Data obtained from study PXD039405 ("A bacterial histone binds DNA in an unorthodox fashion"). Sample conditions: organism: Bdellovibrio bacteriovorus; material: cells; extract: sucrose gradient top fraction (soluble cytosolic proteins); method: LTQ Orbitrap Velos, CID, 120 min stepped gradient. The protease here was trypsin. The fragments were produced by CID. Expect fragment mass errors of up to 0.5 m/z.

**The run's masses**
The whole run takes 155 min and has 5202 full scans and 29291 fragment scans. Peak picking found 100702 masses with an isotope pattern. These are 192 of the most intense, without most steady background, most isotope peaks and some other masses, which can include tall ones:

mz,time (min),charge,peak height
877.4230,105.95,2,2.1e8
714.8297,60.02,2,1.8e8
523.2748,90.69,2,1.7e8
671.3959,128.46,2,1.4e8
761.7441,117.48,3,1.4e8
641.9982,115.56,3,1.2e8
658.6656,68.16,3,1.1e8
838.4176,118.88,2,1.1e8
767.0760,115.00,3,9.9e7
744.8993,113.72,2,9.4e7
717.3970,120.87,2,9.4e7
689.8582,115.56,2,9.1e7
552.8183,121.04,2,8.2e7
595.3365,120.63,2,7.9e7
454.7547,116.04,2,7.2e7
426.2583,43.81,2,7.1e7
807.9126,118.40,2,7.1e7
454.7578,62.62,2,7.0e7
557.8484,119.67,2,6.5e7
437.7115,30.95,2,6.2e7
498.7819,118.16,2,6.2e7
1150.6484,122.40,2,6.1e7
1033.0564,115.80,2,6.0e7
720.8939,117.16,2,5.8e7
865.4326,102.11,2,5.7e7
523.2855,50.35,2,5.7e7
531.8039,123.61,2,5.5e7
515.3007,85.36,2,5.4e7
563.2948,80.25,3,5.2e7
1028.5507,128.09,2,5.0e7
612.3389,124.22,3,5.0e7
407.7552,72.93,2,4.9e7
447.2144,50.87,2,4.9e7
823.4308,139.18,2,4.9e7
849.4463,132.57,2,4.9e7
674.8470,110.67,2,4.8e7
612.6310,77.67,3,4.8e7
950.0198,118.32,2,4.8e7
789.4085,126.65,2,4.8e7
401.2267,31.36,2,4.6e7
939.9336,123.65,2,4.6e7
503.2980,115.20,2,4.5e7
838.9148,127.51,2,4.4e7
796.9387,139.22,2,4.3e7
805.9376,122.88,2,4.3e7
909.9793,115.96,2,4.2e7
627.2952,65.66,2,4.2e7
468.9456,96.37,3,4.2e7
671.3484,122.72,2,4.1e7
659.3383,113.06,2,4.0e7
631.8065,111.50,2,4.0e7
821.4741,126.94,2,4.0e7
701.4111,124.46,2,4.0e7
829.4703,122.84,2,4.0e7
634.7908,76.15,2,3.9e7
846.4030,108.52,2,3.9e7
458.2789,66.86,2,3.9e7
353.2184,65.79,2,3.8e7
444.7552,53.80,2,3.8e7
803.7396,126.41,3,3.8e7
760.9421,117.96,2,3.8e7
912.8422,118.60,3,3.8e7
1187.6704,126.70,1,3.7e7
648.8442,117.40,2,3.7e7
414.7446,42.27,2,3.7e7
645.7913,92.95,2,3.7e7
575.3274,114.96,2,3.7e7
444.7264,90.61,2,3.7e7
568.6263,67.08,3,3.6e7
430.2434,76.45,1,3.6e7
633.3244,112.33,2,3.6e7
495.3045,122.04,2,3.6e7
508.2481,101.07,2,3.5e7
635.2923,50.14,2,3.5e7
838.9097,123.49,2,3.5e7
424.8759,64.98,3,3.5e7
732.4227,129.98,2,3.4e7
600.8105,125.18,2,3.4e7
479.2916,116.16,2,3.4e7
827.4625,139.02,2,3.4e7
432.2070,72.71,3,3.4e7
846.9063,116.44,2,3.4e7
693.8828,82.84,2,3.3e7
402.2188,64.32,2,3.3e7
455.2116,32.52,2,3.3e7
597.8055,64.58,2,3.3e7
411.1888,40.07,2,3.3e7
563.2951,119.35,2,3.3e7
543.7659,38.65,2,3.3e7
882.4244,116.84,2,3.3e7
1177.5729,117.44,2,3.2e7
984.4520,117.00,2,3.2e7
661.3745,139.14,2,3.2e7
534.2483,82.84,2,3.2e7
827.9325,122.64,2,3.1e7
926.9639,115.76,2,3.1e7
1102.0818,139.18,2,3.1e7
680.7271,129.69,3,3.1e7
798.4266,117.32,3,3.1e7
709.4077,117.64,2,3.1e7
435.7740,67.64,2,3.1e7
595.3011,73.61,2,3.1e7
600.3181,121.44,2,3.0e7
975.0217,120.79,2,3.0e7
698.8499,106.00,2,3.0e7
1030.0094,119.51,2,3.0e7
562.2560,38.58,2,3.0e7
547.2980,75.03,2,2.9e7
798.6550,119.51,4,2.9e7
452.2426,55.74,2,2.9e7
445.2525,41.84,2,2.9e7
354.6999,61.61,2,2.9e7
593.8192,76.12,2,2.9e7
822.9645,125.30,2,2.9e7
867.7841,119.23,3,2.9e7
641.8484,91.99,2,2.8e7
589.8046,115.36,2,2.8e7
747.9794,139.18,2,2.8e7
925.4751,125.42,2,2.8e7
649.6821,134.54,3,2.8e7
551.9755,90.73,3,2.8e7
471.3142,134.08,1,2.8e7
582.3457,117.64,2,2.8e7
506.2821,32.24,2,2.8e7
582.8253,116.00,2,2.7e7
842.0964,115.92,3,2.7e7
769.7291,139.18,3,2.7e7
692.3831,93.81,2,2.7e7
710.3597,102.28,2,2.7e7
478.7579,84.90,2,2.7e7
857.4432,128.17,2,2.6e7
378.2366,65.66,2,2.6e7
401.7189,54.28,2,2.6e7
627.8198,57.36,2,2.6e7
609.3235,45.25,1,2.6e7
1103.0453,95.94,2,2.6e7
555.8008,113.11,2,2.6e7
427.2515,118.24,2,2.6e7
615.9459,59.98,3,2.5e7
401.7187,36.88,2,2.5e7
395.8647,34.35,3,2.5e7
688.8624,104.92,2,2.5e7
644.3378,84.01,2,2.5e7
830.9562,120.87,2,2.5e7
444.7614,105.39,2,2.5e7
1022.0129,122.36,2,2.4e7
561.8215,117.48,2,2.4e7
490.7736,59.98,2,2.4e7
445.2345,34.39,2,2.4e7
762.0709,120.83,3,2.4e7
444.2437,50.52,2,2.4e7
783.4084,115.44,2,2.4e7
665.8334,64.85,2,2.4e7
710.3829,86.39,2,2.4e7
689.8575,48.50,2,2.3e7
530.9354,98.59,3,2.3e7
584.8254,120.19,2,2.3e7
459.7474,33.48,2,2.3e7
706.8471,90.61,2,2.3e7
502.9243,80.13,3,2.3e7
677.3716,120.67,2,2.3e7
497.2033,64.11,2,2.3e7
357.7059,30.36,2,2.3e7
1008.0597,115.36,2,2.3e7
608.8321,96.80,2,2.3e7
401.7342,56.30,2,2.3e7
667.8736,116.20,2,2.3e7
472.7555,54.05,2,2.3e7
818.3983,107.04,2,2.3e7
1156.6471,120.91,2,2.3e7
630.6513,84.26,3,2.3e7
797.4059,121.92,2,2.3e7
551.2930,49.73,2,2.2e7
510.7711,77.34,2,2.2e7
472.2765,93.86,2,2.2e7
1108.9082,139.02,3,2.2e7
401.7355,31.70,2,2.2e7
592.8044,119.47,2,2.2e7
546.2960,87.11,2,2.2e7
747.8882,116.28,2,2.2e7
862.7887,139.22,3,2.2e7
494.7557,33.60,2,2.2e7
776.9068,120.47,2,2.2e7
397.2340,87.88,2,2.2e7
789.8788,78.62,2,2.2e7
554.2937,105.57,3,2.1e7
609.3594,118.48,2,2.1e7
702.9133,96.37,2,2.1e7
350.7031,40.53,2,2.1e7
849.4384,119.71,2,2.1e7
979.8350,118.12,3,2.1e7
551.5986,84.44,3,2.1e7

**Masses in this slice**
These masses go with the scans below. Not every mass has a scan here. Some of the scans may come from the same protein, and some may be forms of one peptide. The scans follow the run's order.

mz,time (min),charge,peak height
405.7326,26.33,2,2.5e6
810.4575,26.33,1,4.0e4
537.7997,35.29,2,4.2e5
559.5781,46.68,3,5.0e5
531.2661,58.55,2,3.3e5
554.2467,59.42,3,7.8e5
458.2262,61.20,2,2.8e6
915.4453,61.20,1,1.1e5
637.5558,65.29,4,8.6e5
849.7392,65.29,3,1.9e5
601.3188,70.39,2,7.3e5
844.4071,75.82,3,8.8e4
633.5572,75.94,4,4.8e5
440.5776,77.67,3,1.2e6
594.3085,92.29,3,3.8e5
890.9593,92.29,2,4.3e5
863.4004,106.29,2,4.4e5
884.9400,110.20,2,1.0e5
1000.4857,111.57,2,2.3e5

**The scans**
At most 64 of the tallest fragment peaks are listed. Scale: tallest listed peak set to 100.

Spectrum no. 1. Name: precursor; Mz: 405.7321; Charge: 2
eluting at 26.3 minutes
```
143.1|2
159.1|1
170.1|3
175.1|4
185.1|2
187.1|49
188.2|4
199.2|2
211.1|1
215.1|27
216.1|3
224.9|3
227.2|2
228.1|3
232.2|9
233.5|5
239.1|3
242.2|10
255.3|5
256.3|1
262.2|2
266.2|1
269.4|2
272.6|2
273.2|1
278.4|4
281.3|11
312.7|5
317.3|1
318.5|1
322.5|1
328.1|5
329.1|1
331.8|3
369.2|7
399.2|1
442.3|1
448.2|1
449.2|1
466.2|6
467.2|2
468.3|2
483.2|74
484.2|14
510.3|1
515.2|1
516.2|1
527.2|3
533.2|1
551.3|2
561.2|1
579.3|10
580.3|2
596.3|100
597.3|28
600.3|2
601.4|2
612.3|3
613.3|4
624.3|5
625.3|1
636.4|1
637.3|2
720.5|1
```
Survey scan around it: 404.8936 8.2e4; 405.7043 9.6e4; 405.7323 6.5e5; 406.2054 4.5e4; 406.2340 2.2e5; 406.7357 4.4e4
Peak labels: y1 +R 175.1; y2 +G 232.2; y3 +H 369.2; y4 +N 483.2; y4²⁺ 242.2; y5 +I 596.3; b2 +TL 215.1; b3 +I 328.1; b5 +NH 579.3; y4-NH3 466.2; b5-H2O²⁺ 281.3; a2 187.1; y4-NH3+i 467.2; y4+i 484.2; b5+i 580.3; y5+i 597.3
Candidate peptides:
* TLINHGR (0.99)
Source protein: DegT/DnrJ/EryC1/StrS family protein (Bd2251, Q6MKX5)

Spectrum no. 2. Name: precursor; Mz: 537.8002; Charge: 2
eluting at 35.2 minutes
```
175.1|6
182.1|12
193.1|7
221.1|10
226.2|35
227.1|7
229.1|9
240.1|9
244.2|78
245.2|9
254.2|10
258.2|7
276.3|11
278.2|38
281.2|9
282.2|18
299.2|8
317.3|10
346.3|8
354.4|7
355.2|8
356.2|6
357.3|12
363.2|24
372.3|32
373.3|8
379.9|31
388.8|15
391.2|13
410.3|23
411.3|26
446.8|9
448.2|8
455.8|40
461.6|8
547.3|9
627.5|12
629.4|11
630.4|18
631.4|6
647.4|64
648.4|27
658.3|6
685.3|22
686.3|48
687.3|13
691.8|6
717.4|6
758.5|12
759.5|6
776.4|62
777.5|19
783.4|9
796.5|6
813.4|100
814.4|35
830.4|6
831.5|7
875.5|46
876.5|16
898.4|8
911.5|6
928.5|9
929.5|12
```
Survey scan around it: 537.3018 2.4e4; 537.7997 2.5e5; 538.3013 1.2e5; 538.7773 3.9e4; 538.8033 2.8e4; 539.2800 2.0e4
Peak labels: y2 +PK 244.2; y3 +K 372.3; y5 +QF 647.4; y6 +E 776.4; y6²⁺ 388.8; y7 +V 875.5; b3 +QAV 299.2; b7 831.5; b8 +P 928.5; y2-H2O 226.2; y3-H2O 354.4; y3-NH3 355.2; y5-NH3 630.4; y6-H2O 758.5; y8-NH3 929.5; b2-H2O 182.1; b3-H2O 281.2; b3-NH3 282.2; b4-H2O 410.3; b4-NH3 411.3; b6-H2O 685.3; b6-NH3 686.3; b7-H2O 813.4; b8-NH3 911.5; y3+i 373.3; y5-NH3+i 631.4; y5+i 648.4; b6-NH3+i 687.3; y6+i 777.5; b7-H2O+i 814.4; y7+i 876.5
Candidate peptides:
* QAVEQFKPK (0.99)
Source protein: DegT/DnrJ/EryC1/StrS family protein (Bd2251, Q6MKX5)

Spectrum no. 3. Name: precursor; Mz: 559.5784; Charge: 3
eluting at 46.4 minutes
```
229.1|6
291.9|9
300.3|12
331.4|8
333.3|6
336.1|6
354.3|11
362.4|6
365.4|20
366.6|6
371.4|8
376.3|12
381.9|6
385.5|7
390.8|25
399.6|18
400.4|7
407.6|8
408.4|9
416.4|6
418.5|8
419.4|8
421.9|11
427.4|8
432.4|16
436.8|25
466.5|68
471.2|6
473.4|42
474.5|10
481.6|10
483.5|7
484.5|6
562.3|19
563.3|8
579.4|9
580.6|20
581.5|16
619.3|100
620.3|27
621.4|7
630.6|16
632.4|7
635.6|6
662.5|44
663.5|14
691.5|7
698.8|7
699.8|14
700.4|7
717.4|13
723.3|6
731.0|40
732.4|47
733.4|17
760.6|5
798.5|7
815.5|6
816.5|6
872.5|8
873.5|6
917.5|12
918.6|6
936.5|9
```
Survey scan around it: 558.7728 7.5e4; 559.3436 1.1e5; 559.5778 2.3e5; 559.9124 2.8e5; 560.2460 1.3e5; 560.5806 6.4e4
Peak labels: y3 +NSR 376.3; y4 +W 562.3; y5 +G 619.3; y6 +I 732.4; y8 +GM[Oxidation] 936.5; y11²⁺ +YSH 662.5; y12²⁺ +H 731.0; b3 +TDH 354.3; b7 798.5; b7²⁺ 399.6; b8²⁺ +M[Oxidation] 473.4; b3-H2O 336.1; b6-H2O 723.3; b7-H2O²⁺ 390.8; y4+i 563.3; y5+i 620.3; y6+i 733.4
Candidate peptides:
* TDHYSHGM[Oxidation]IGWNSR (0.99)
Source protein: DegT/DnrJ/EryC1/StrS family protein (Bd2251, Q6MKX5)

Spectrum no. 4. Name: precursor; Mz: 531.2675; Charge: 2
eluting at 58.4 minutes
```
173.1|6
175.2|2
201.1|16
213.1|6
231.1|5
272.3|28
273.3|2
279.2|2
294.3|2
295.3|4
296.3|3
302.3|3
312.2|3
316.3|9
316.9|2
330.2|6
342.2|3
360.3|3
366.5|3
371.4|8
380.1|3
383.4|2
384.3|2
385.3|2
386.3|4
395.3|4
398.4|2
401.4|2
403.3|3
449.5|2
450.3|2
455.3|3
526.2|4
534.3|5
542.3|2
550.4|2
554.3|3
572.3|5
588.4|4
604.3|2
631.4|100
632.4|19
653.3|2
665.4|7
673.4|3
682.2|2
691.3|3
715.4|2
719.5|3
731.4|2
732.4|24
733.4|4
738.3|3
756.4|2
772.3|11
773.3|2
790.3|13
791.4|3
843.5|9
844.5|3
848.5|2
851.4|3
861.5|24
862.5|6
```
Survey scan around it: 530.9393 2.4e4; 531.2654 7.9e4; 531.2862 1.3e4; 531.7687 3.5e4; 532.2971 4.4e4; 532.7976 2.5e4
Peak labels: y1 +R 175.2; y2 +P 272.3; y3 +V 371.4; y4 +Y 534.3; y5 +P 631.4; y5²⁺ 316.3; y6 +T 732.4; y7 +E 861.5; b2 +AE 201.1; b3 +E 330.2; b6 +TPY 691.3; b7 +V 790.3; y6-NH3 715.4; y7-H2O 843.5; b3-H2O 312.2; b6-H2O 673.4; b7-H2O 772.3; a2 173.1; y5+i 632.4; y6+i 733.4; b7+i 791.4; y7+i 862.5
Candidate peptides:
* AEETPYVPR (0.99)
Source protein: tRNA (guanine-N(1)-)-methyltransferase C-terminal domain-containing protein (Bd2118, Q6ML98)

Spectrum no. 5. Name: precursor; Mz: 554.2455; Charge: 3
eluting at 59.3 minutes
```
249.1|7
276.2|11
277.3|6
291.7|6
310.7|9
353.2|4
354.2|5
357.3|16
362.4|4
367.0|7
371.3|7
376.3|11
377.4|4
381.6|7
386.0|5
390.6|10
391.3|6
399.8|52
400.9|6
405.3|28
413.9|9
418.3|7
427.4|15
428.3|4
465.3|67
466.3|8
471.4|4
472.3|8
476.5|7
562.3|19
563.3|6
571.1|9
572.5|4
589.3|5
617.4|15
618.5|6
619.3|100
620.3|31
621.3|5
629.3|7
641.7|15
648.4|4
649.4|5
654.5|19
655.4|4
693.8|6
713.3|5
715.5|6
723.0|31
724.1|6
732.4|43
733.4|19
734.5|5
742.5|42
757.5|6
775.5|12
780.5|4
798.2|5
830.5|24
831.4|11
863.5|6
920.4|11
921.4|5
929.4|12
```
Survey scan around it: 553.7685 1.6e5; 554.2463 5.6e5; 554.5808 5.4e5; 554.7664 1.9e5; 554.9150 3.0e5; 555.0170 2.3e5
Relative to scan 3, the neutral mass is about 16.00 Da lighter. The peaks in common include that scan's b3, b7, b7²⁺, y4, y5 and y6. Shifted by that mass, divided by the ion's charge: scan 3's b8²⁺ to 465.3, y8 to 920.4, y11²⁺ to 654.5, y12²⁺ to 723.0.
Peak labels: y4 562.3; y5 +G 619.3; y6 +I 732.4; y7 +M 863.5; y8 +G 920.4; y11²⁺ +YSH 654.5; y12²⁺ +H 723.0; b3 +TDH 354.2; b7 798.2; b7²⁺ 399.8; b8 +M 929.4; b8²⁺ 465.3; b7-H2O²⁺ 390.6; b8³⁺ or y5²⁺ 310.7; y4+i 563.3; y5+i 620.3; y6+i 733.4; y8+i 921.4
Candidate peptides:
* TDHYSHGMIGWNSR (0.99)
Source protein: DegT/DnrJ/EryC1/StrS family protein (Bd2251, Q6MKX5)

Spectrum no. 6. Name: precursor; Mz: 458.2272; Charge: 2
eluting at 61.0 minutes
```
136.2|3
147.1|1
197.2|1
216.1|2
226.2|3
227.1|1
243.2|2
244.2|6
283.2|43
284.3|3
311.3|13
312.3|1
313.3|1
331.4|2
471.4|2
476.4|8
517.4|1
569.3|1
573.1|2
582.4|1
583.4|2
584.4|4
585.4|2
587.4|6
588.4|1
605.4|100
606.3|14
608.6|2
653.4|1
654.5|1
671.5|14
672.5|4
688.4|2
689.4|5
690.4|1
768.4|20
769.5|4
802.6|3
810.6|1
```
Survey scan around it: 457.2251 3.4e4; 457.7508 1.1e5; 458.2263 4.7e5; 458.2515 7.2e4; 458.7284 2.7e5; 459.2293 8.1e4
Peak labels: y4 476.4; y5 +E 605.4; y6 +Y 768.4; b2 +FY 311.3; b4 +EE 569.3; b6 +SL 769.5; y5-H2O 587.4; a2 283.2; Y immonium 136.2; y5+i 606.3
Candidate peptides:
* FYEESLK (0.99)
Source protein: DegT/DnrJ/EryC1/StrS family protein (Bd2251, Q6MKX5)

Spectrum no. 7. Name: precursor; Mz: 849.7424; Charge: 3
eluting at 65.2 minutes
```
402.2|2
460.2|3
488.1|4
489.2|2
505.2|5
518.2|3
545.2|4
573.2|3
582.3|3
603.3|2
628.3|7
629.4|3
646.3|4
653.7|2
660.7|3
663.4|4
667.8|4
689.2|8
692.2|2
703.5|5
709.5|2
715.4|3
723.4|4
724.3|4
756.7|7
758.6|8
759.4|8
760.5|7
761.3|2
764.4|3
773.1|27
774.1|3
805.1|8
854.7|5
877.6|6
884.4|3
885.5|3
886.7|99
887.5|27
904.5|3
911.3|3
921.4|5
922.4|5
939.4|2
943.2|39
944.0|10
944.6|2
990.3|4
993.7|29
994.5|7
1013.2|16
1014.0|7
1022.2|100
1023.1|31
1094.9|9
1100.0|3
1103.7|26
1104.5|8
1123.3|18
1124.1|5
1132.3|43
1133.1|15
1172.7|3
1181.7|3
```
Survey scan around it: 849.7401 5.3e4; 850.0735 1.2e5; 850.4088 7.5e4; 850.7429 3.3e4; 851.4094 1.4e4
Peak labels: y6 582.3; y10 884.4; y17²⁺ 805.1; y18²⁺ +Y 886.7; y19²⁺ +I 943.2; y20²⁺ +T 993.7; y21²⁺ +G 1022.2; y22²⁺ +Y 1103.7; y23²⁺ +G 1132.3; y24²⁺ +V 1181.7; b5 505.2; b7 +GT 663.4; b9 +IY 939.4; b18²⁺ 904.5; y21-H2O²⁺ 1013.2; y23-H2O²⁺ 1123.3; b7-NH3 646.3; b9-H2O 921.4; y22-H2O²⁺ or y22-NH3²⁺ 1094.9
Candidate peptides:
* ANVGYGTIYPGAM[Oxidation]SHQSGSAGHLAGK (0.99)
Source protein: DegT/DnrJ/EryC1/StrS family protein (Bd2251, Q6MKX5)

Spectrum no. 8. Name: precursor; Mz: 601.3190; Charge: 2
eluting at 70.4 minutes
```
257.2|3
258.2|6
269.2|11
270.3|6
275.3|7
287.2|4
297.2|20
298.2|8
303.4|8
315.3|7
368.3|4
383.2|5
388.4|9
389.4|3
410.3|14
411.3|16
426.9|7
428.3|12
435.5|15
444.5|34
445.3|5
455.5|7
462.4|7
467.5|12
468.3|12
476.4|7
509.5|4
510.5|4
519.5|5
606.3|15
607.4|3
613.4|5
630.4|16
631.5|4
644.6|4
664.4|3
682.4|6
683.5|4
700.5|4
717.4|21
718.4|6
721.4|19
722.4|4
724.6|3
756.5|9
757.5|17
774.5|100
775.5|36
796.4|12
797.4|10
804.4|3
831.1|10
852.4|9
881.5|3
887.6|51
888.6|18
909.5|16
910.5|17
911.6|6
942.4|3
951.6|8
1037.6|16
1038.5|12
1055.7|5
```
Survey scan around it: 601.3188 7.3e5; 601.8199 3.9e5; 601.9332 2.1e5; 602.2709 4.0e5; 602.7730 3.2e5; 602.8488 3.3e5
Peak labels: y2 +QK 275.3; y3 +L 388.4; y5 +QN 630.4; y6 +S 717.4; y7 +G 774.5; y8 +L 887.6; y8²⁺ 444.5; b2 +QW 315.3; b3 +L 428.3; y2-H2O 257.2; y2-NH3 258.2; y5-NH3 613.4; y7-H2O 756.5; y7-NH3 757.5; y8-H2O²⁺ 435.5; b2-H2O 297.2; b3-H2O 410.3; b3-NH3 411.3; b4-NH3 468.3; b6-H2O 682.4; b7-H2O 796.4; b8-H2O 909.5; b8-NH3 910.5; b9-H2O 1037.6; a2 287.2; y3+i 389.4; y5+i 631.5; y6+i 718.4; y7+i 775.5; y8+i 888.6; b8-NH3+i 911.6
Candidate peptides:
* QWLGSQNLQK (0.99)
Source protein: PilZ domain-containing protein (Bd2524, Q6MK86)

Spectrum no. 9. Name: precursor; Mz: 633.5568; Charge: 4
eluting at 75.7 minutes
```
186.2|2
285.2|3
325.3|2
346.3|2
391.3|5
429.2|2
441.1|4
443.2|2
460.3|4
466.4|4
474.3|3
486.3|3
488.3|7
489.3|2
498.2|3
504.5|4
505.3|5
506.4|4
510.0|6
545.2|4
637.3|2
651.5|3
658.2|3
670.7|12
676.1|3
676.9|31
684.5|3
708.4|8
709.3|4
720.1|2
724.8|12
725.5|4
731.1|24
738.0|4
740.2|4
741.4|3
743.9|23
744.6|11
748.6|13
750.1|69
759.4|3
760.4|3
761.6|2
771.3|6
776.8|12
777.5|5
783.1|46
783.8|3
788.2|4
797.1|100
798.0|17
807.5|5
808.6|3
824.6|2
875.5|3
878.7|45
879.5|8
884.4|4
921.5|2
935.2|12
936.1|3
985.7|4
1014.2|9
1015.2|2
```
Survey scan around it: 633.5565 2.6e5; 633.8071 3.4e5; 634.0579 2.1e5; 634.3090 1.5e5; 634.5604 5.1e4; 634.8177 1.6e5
Relative to scan 7, the neutral mass is about 16.01 Da lighter. Shared peaks include scan 7's b5 and y10. Moved by the same mass, divided by the ion's charge: scan 7's y17²⁺ to 797.1, y18²⁺ to 878.7, y19²⁺ to 935.2, y20²⁺ to 985.7, y21²⁺ to 1014.2.
Peak labels: y10 884.4; y14²⁺ 684.5; y15²⁺ +A 720.1; y16²⁺ +G 748.6; y17²⁺ +P 797.1; y18²⁺ +Y 878.7; y19²⁺ +I 935.2; y20²⁺ +T 985.7; y21²⁺ +G 1014.2; y22³⁺ +Y 731.1; y23³⁺ +G 750.1; y24³⁺ +V 783.1; b3 +ANV 285.2; b5 +GY 505.3; b16²⁺ 824.6; y22-H2O³⁺ 724.8; y23-H2O³⁺ 743.9; b6-NH3 545.2; b8-NH3 759.4; b9-H2O 921.5; y21-H2O³⁺ or y21-NH3³⁺ 670.7; b24³⁺ or y24-H2O³⁺ 776.8
Candidate peptides:
* ANVGYGTIYPGAMSHQSGSAGHLAGK (0.99)
Source protein: DegT/DnrJ/EryC1/StrS family protein (Bd2251, Q6MKX5)

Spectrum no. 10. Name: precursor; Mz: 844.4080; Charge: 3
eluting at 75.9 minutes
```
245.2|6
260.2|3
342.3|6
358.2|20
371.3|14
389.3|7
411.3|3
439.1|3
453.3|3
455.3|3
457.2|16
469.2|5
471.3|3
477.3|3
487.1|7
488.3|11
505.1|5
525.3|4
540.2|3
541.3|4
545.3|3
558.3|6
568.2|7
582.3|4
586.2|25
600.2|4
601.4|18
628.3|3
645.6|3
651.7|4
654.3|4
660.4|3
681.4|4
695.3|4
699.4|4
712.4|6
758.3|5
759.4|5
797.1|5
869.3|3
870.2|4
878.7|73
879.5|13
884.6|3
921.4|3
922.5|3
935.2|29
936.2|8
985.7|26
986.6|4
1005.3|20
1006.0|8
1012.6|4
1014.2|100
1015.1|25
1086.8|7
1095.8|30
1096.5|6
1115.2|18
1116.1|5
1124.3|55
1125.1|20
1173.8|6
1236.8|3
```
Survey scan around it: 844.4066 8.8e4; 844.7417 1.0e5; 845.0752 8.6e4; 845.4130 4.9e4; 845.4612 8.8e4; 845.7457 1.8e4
Same neutral mass as scan 9, at another charge and at about the same time. The peaks in common include scan 9's b5, y10, y17²⁺, y18²⁺, y19²⁺, y20²⁺ and y21²⁺.
Peak labels: y5 525.3; y6 +G 582.3; y10 884.6; y11 +Q 1012.6; y13 +SH 1236.8; y17²⁺ 797.1; y18²⁺ +Y 878.7; y18³⁺ 586.2; y19²⁺ +I 935.2; y20²⁺ +T 985.7; y21²⁺ +G 1014.2; y22²⁺ +Y 1095.8; y23²⁺ +G 1124.3; y24²⁺ +V 1173.8; b4 342.3; b5 +Y 505.1; y23-H2O²⁺ 1115.2; b5-H2O 487.1; b5-NH3 488.3; b6-NH3 545.3; b9-H2O 921.4; b9-NH3 922.5; y21-H2O²⁺ or y21-NH3²⁺ 1005.3
Candidate peptides:
* ANVGYGTIYPGAMSHQSGSAGHLAGK (0.99)
Source protein: DegT/DnrJ/EryC1/StrS family protein (Bd2251, Q6MKX5)

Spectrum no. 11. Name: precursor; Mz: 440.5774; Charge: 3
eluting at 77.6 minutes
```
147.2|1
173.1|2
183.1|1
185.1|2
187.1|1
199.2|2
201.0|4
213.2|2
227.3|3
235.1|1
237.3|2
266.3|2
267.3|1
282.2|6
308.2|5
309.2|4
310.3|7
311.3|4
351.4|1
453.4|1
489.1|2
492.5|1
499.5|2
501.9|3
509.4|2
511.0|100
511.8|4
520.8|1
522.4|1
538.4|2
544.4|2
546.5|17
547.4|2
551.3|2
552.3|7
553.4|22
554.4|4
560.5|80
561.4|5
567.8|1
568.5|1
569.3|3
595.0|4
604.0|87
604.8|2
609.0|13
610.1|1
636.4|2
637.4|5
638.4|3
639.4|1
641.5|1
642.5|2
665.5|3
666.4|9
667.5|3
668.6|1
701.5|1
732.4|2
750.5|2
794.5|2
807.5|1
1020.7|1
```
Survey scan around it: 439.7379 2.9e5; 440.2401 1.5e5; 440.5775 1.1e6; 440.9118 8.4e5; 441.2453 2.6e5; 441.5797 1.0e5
Peak labels: y9²⁺ 511.0; y10²⁺ +V 560.5; y11²⁺ +S 604.0; b2 +IS 201.0; y9-H2O²⁺ 501.9; y10-H2O²⁺ 551.3; b3-H2O 282.2; a2 173.1
Candidate peptides:
* ISVPEGVESFKK (0.99)
Source protein: PilZ domain-containing protein (Bd2524, Q6MK86)

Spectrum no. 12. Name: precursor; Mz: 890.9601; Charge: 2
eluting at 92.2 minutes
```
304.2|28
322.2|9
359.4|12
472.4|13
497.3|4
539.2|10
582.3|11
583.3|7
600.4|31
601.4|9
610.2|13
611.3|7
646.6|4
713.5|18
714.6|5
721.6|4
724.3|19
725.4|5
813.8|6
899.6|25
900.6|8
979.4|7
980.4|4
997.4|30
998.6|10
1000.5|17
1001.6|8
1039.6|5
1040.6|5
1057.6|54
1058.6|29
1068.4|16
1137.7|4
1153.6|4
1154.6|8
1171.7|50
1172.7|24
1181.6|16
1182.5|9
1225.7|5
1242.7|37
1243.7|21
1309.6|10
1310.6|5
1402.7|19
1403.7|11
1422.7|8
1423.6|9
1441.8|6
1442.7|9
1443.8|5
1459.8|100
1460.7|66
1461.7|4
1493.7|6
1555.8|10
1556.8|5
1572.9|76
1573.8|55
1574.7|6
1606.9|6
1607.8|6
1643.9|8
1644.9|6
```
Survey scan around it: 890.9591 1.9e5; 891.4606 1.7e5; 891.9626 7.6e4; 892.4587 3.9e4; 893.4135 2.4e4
Peak labels: y3 +ALR 359.4; y4 +I 472.4; y5 +Q 600.4; y6 +I 713.5; y8 +DA 899.6; y9 +T 1000.5; y10 +G 1057.6; y11 +N 1171.7; y12 +A 1242.7; y13 +C[Carbamidomethyl] 1402.7; y14 +G 1459.8; y15 +I 1572.9; y16 +A 1643.9; b3 +HAI 322.2; b5 +GC[Carbamidomethyl] 539.2; b6 +A 610.2; b7 +N 724.3; b10 +GTD 997.4; b11 +A 1068.4; b12 +I 1181.6; b13 +Q 1309.6; b14 +I 1422.7; b15 +A 1493.7; b16 +L 1606.9; y10-H2O 1039.6; y10-NH3 1040.6; y11-NH3 1154.6; y12-NH3 1225.7; y14-H2O 1441.8; y14-NH3 1442.7; y15-NH3 1555.8; b3-H2O 304.2; b10-H2O 979.4; a6 or y5-H2O 582.3; y5+i 601.4; b6+i 611.3; y6+i 714.6; b7+i 725.4; y8+i 900.6; y9+i 1001.6; y10+i 1058.6; y11+i 1172.7; b12+i 1182.5; y12+i 1243.7; b13+i 1310.6; y13+i 1403.7; y14-NH3+i 1443.8; y14+i 1460.7; y15-NH3+i 1556.8; y15+i 1573.8; b16+i 1607.8; y16+i 1644.9
Candidate peptides:
* HAIGC[Carbamidomethyl]ANGTDAIQIALR (0.99)
Source protein: DegT/DnrJ/EryC1/StrS family protein (Bd2251, Q6MKX5)

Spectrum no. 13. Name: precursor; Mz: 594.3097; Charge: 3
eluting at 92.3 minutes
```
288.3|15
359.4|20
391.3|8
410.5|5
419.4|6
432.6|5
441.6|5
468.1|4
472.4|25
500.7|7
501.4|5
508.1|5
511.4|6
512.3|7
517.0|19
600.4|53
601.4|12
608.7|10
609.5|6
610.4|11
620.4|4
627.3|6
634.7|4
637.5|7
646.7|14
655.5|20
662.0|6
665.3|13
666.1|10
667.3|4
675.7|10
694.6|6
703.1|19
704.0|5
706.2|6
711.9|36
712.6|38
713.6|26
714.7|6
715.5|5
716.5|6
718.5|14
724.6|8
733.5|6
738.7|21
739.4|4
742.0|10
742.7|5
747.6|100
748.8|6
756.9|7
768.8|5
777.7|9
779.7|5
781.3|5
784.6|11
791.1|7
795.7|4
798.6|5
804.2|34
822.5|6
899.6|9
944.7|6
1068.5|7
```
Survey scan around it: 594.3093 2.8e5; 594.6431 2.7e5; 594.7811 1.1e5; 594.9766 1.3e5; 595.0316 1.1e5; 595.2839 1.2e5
The same neutral mass as scan 12, at another charge and at about the same time. Shared peaks include that scan's b6, b11, y3, y4, y5, y6 and y8.
Peak labels: y2 +LR 288.3; y3 +A 359.4; y4 +I 472.4; y5 +Q 600.4; y6 +I 713.6; y7 +A 784.6; y8 +D 899.6; y16²⁺ 822.5; b6 610.4; b8 +NG 781.3; b8²⁺ 391.3; b11 +TDA 1068.5; b13²⁺ +IQ 655.5; b14²⁺ +I 711.9; b15²⁺ +A 747.6; b16²⁺ +L 804.2; b14-H2O²⁺ 703.1; y5+i 601.4; y6+i 714.7
Candidate peptides:
* HAIGC[Carbamidomethyl]ANGTDAIQIALR (0.99)
Source protein: DegT/DnrJ/EryC1/StrS family protein (Bd2251, Q6MKX5)

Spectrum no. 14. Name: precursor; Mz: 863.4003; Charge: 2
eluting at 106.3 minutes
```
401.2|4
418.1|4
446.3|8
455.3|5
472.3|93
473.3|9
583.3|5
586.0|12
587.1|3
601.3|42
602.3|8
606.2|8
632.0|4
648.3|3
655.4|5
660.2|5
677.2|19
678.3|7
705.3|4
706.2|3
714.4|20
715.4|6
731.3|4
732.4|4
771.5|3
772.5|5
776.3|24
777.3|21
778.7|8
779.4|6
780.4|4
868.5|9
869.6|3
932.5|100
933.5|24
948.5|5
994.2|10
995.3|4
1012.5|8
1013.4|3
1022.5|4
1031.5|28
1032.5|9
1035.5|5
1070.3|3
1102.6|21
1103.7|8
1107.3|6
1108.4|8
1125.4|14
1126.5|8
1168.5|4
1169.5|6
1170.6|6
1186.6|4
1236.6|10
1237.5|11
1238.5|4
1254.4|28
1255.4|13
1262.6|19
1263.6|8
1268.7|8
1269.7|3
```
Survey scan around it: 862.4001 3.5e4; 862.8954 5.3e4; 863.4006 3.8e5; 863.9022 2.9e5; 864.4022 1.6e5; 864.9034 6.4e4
Peak labels: y4 472.3; y5 +E 601.3; y6 +I 714.4; y8 +AM[Oxidation] 932.5; y9 +V 1031.5; y10 +A 1102.6; y11 +C[Carbamidomethyl] 1262.6; y11²⁺ 632.0; b9 1012.5; b10 +I 1125.4; b11 +E 1254.4; y4-NH3 455.3; y5-H2O 583.3; b4-H2O 446.3; b5-H2O 606.2; b6-H2O 677.2; b7-H2O 776.3; b10-NH3 1108.4; b11-NH3 1237.5; y4+i 473.3; y5+i 602.3; y6+i 715.4; y8+i 933.5; b9+i 1013.4; y9+i 1032.5; y10+i 1103.7; b10+i 1126.5; b11-NH3+i 1238.5; b11+i 1255.4; y11+i 1263.6
Candidate peptides:
* ENGYC[Carbamidomethyl]AVAM[Oxidation]IEPSLR (0.99)
Source protein: DegT/DnrJ/EryC1/StrS family protein (Bd2251, Q6MKX5)

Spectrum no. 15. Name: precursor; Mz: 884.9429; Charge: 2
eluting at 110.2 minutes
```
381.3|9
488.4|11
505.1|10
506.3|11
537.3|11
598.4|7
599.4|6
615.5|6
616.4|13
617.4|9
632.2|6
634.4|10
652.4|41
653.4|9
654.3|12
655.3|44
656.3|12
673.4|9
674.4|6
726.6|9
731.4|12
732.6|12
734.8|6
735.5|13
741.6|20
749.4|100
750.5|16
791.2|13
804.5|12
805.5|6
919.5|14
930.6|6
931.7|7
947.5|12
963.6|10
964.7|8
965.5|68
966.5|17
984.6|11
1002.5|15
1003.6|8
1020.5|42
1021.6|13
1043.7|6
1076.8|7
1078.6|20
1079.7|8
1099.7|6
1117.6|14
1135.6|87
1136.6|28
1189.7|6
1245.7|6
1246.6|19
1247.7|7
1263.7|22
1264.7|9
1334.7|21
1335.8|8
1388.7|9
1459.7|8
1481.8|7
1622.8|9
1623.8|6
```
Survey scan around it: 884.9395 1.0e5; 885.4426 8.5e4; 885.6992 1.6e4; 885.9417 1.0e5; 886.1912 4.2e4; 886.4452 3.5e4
Peak labels: y3 +AYK 381.3; y5 +GV 537.3; y6 +N[Deamidated] 652.4; y7 +P 749.4; y9 +DT 965.5; y10 +L 1078.6; y11 +G 1135.6; y12 +Q 1263.7; y12²⁺ 632.2; y13 +A 1334.7; y14 +F 1481.8; y14²⁺ 741.6; y15²⁺ +V 791.2; b5 506.3; b6 +Q 634.4; b8 +GL 804.5; b9 +D 919.5; b10 +T 1020.5; b11 +P 1117.6; b14 +N[Deamidated]GV 1388.7; b15 +A 1459.7; b16 +Y 1622.8; y7-H2O 731.4; y9-H2O 947.5; y12-H2O 1245.7; y12-NH3 1246.6; b5-H2O 488.4; b6-H2O 616.4; b7-H2O 673.4; b10-H2O 1002.5; y6+i 653.4; y7+i 750.5; b8+i 805.5; y9+i 966.5; b10+i 1021.6; y10+i 1079.7; y11+i 1136.6; y12-NH3+i 1247.7; y12+i 1264.7; y13+i 1335.8; b16+i 1623.8
Candidate peptides:
* TSVFAQGLDTPN[Deamidated]GVAYK (0.95)
Source protein: L-sorbosone dehydrogenase (sndH, Q6MP75)

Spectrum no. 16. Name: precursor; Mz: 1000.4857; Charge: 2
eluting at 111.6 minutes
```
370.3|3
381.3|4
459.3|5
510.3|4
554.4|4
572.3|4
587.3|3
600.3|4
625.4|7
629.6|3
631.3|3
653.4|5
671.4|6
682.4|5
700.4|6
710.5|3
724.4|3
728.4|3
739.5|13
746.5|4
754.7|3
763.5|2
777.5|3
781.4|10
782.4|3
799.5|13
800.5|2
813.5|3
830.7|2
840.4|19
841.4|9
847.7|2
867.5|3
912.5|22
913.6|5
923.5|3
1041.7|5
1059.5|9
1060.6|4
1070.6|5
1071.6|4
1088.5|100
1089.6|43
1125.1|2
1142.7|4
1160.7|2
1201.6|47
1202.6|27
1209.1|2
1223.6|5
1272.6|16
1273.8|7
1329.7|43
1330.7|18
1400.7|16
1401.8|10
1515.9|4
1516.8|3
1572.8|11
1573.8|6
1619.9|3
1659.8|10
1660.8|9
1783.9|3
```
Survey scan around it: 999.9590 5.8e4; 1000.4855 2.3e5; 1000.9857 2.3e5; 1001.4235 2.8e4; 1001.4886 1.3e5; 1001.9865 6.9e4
Peak labels: y3 +YAK 381.3; y4 +E 510.3; y5 +D 625.4; y6 +N 739.5; y7 +T 840.4; y9 +FT 1088.5; y10 +I 1201.6; y11 +A 1272.6; y12 +G 1329.7; y13 +A 1400.7; y14 +D 1515.9; y15 +G 1572.8; y16 +S 1659.8; b7 600.3; b8 +A 671.4; b9 +G 728.4; b10 +A 799.5; b11 +I 912.5; b12 +F 1059.5; b13 +T 1160.7; b17 1619.9; y8-H2O 923.5; y9-H2O 1070.6; b8-H2O 653.4; b9-H2O 710.5; b10-H2O 781.4; b12-H2O 1041.7; b13-H2O 1142.7; a7 572.3; a9 700.4; b10+i 800.5; y7+i 841.4; b11+i 913.6; b12+i 1060.6; y9+i 1089.6; y10+i 1202.6; y11+i 1273.8; y12+i 1330.7; y13+i 1401.8; y14+i 1516.8; y15+i 1573.8; y16+i 1660.8
Candidate peptides:
* VLGASGDAGAIFTTNDEYAK (0.99)
Source protein: DegT/DnrJ/EryC1/StrS family protein (Bd2251, Q6MKX5)

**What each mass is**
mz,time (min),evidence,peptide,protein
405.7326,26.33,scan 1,TLINHGR,DegT/DnrJ/EryC1/StrS family protein (Q6MKX5)
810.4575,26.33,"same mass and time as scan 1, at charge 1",TLINHGR,DegT/DnrJ/EryC1/StrS family protein (Q6MKX5)
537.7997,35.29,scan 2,QAVEQFKPK,DegT/DnrJ/EryC1/StrS family protein (Q6MKX5)
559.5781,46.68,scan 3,TDHYSHGM[Oxidation]IGWNSR,DegT/DnrJ/EryC1/StrS family protein (Q6MKX5)
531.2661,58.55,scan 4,AEETPYVPR,tRNA (guanine-N(1)-)-methyltransferase C-terminal domain-containing protein (Q6ML98)
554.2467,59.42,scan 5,TDHYSHGMIGWNSR,DegT/DnrJ/EryC1/StrS family protein (Q6MKX5)
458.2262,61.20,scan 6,FYEESLK,DegT/DnrJ/EryC1/StrS family protein (Q6MKX5)
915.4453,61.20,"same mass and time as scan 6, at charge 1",FYEESLK,DegT/DnrJ/EryC1/StrS family protein (Q6MKX5)
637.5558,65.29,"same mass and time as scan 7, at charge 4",ANVGYGTIYPGAM[Oxidation]SHQSGSAGHLAGK,DegT/DnrJ/EryC1/StrS family protein (Q6MKX5)
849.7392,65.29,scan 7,ANVGYGTIYPGAM[Oxidation]SHQSGSAGHLAGK,DegT/DnrJ/EryC1/StrS family protein (Q6MKX5)
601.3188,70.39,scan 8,QWLGSQNLQK,PilZ domain-containing protein (Q6MK86)
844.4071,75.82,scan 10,ANVGYGTIYPGAMSHQSGSAGHLAGK,DegT/DnrJ/EryC1/StrS family protein (Q6MKX5)
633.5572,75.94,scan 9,ANVGYGTIYPGAMSHQSGSAGHLAGK,DegT/DnrJ/EryC1/StrS family protein (Q6MKX5)
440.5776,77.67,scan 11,ISVPEGVESFKK,PilZ domain-containing protein (Q6MK86)
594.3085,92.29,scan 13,HAIGC[Carbamidomethyl]ANGTDAIQIALR,DegT/DnrJ/EryC1/StrS family protein (Q6MKX5)
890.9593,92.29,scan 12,HAIGC[Carbamidomethyl]ANGTDAIQIALR,DegT/DnrJ/EryC1/StrS family protein (Q6MKX5)
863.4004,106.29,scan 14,ENGYC[Carbamidomethyl]AVAM[Oxidation]IEPSLR,DegT/DnrJ/EryC1/StrS family protein (Q6MKX5)
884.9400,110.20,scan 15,TSVFAQGLDTPN[Deamidated]GVAYK,sndH
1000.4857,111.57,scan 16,VLGASGDAGAIFTTNDEYAK,DegT/DnrJ/EryC1/StrS family protein (Q6MKX5)

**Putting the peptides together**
- Scans 1, 2, 3, 5, 6, 7, 9, 10, 12, 13, 14 and 16: 8 peptides of DegT/DnrJ/EryC1/StrS family protein (Bd2251, Q6MKX5). These scans cover residues 79-95, 145-153, 215-234, 238-258, 287-293, 308-322 and 332-357 of its 395 residues.
- Scans 8 and 11: 2 peptides of PilZ domain-containing protein (Bd2524, Q6MK86). These scans cover residues 159-170 and 215-224 of its 225 residues.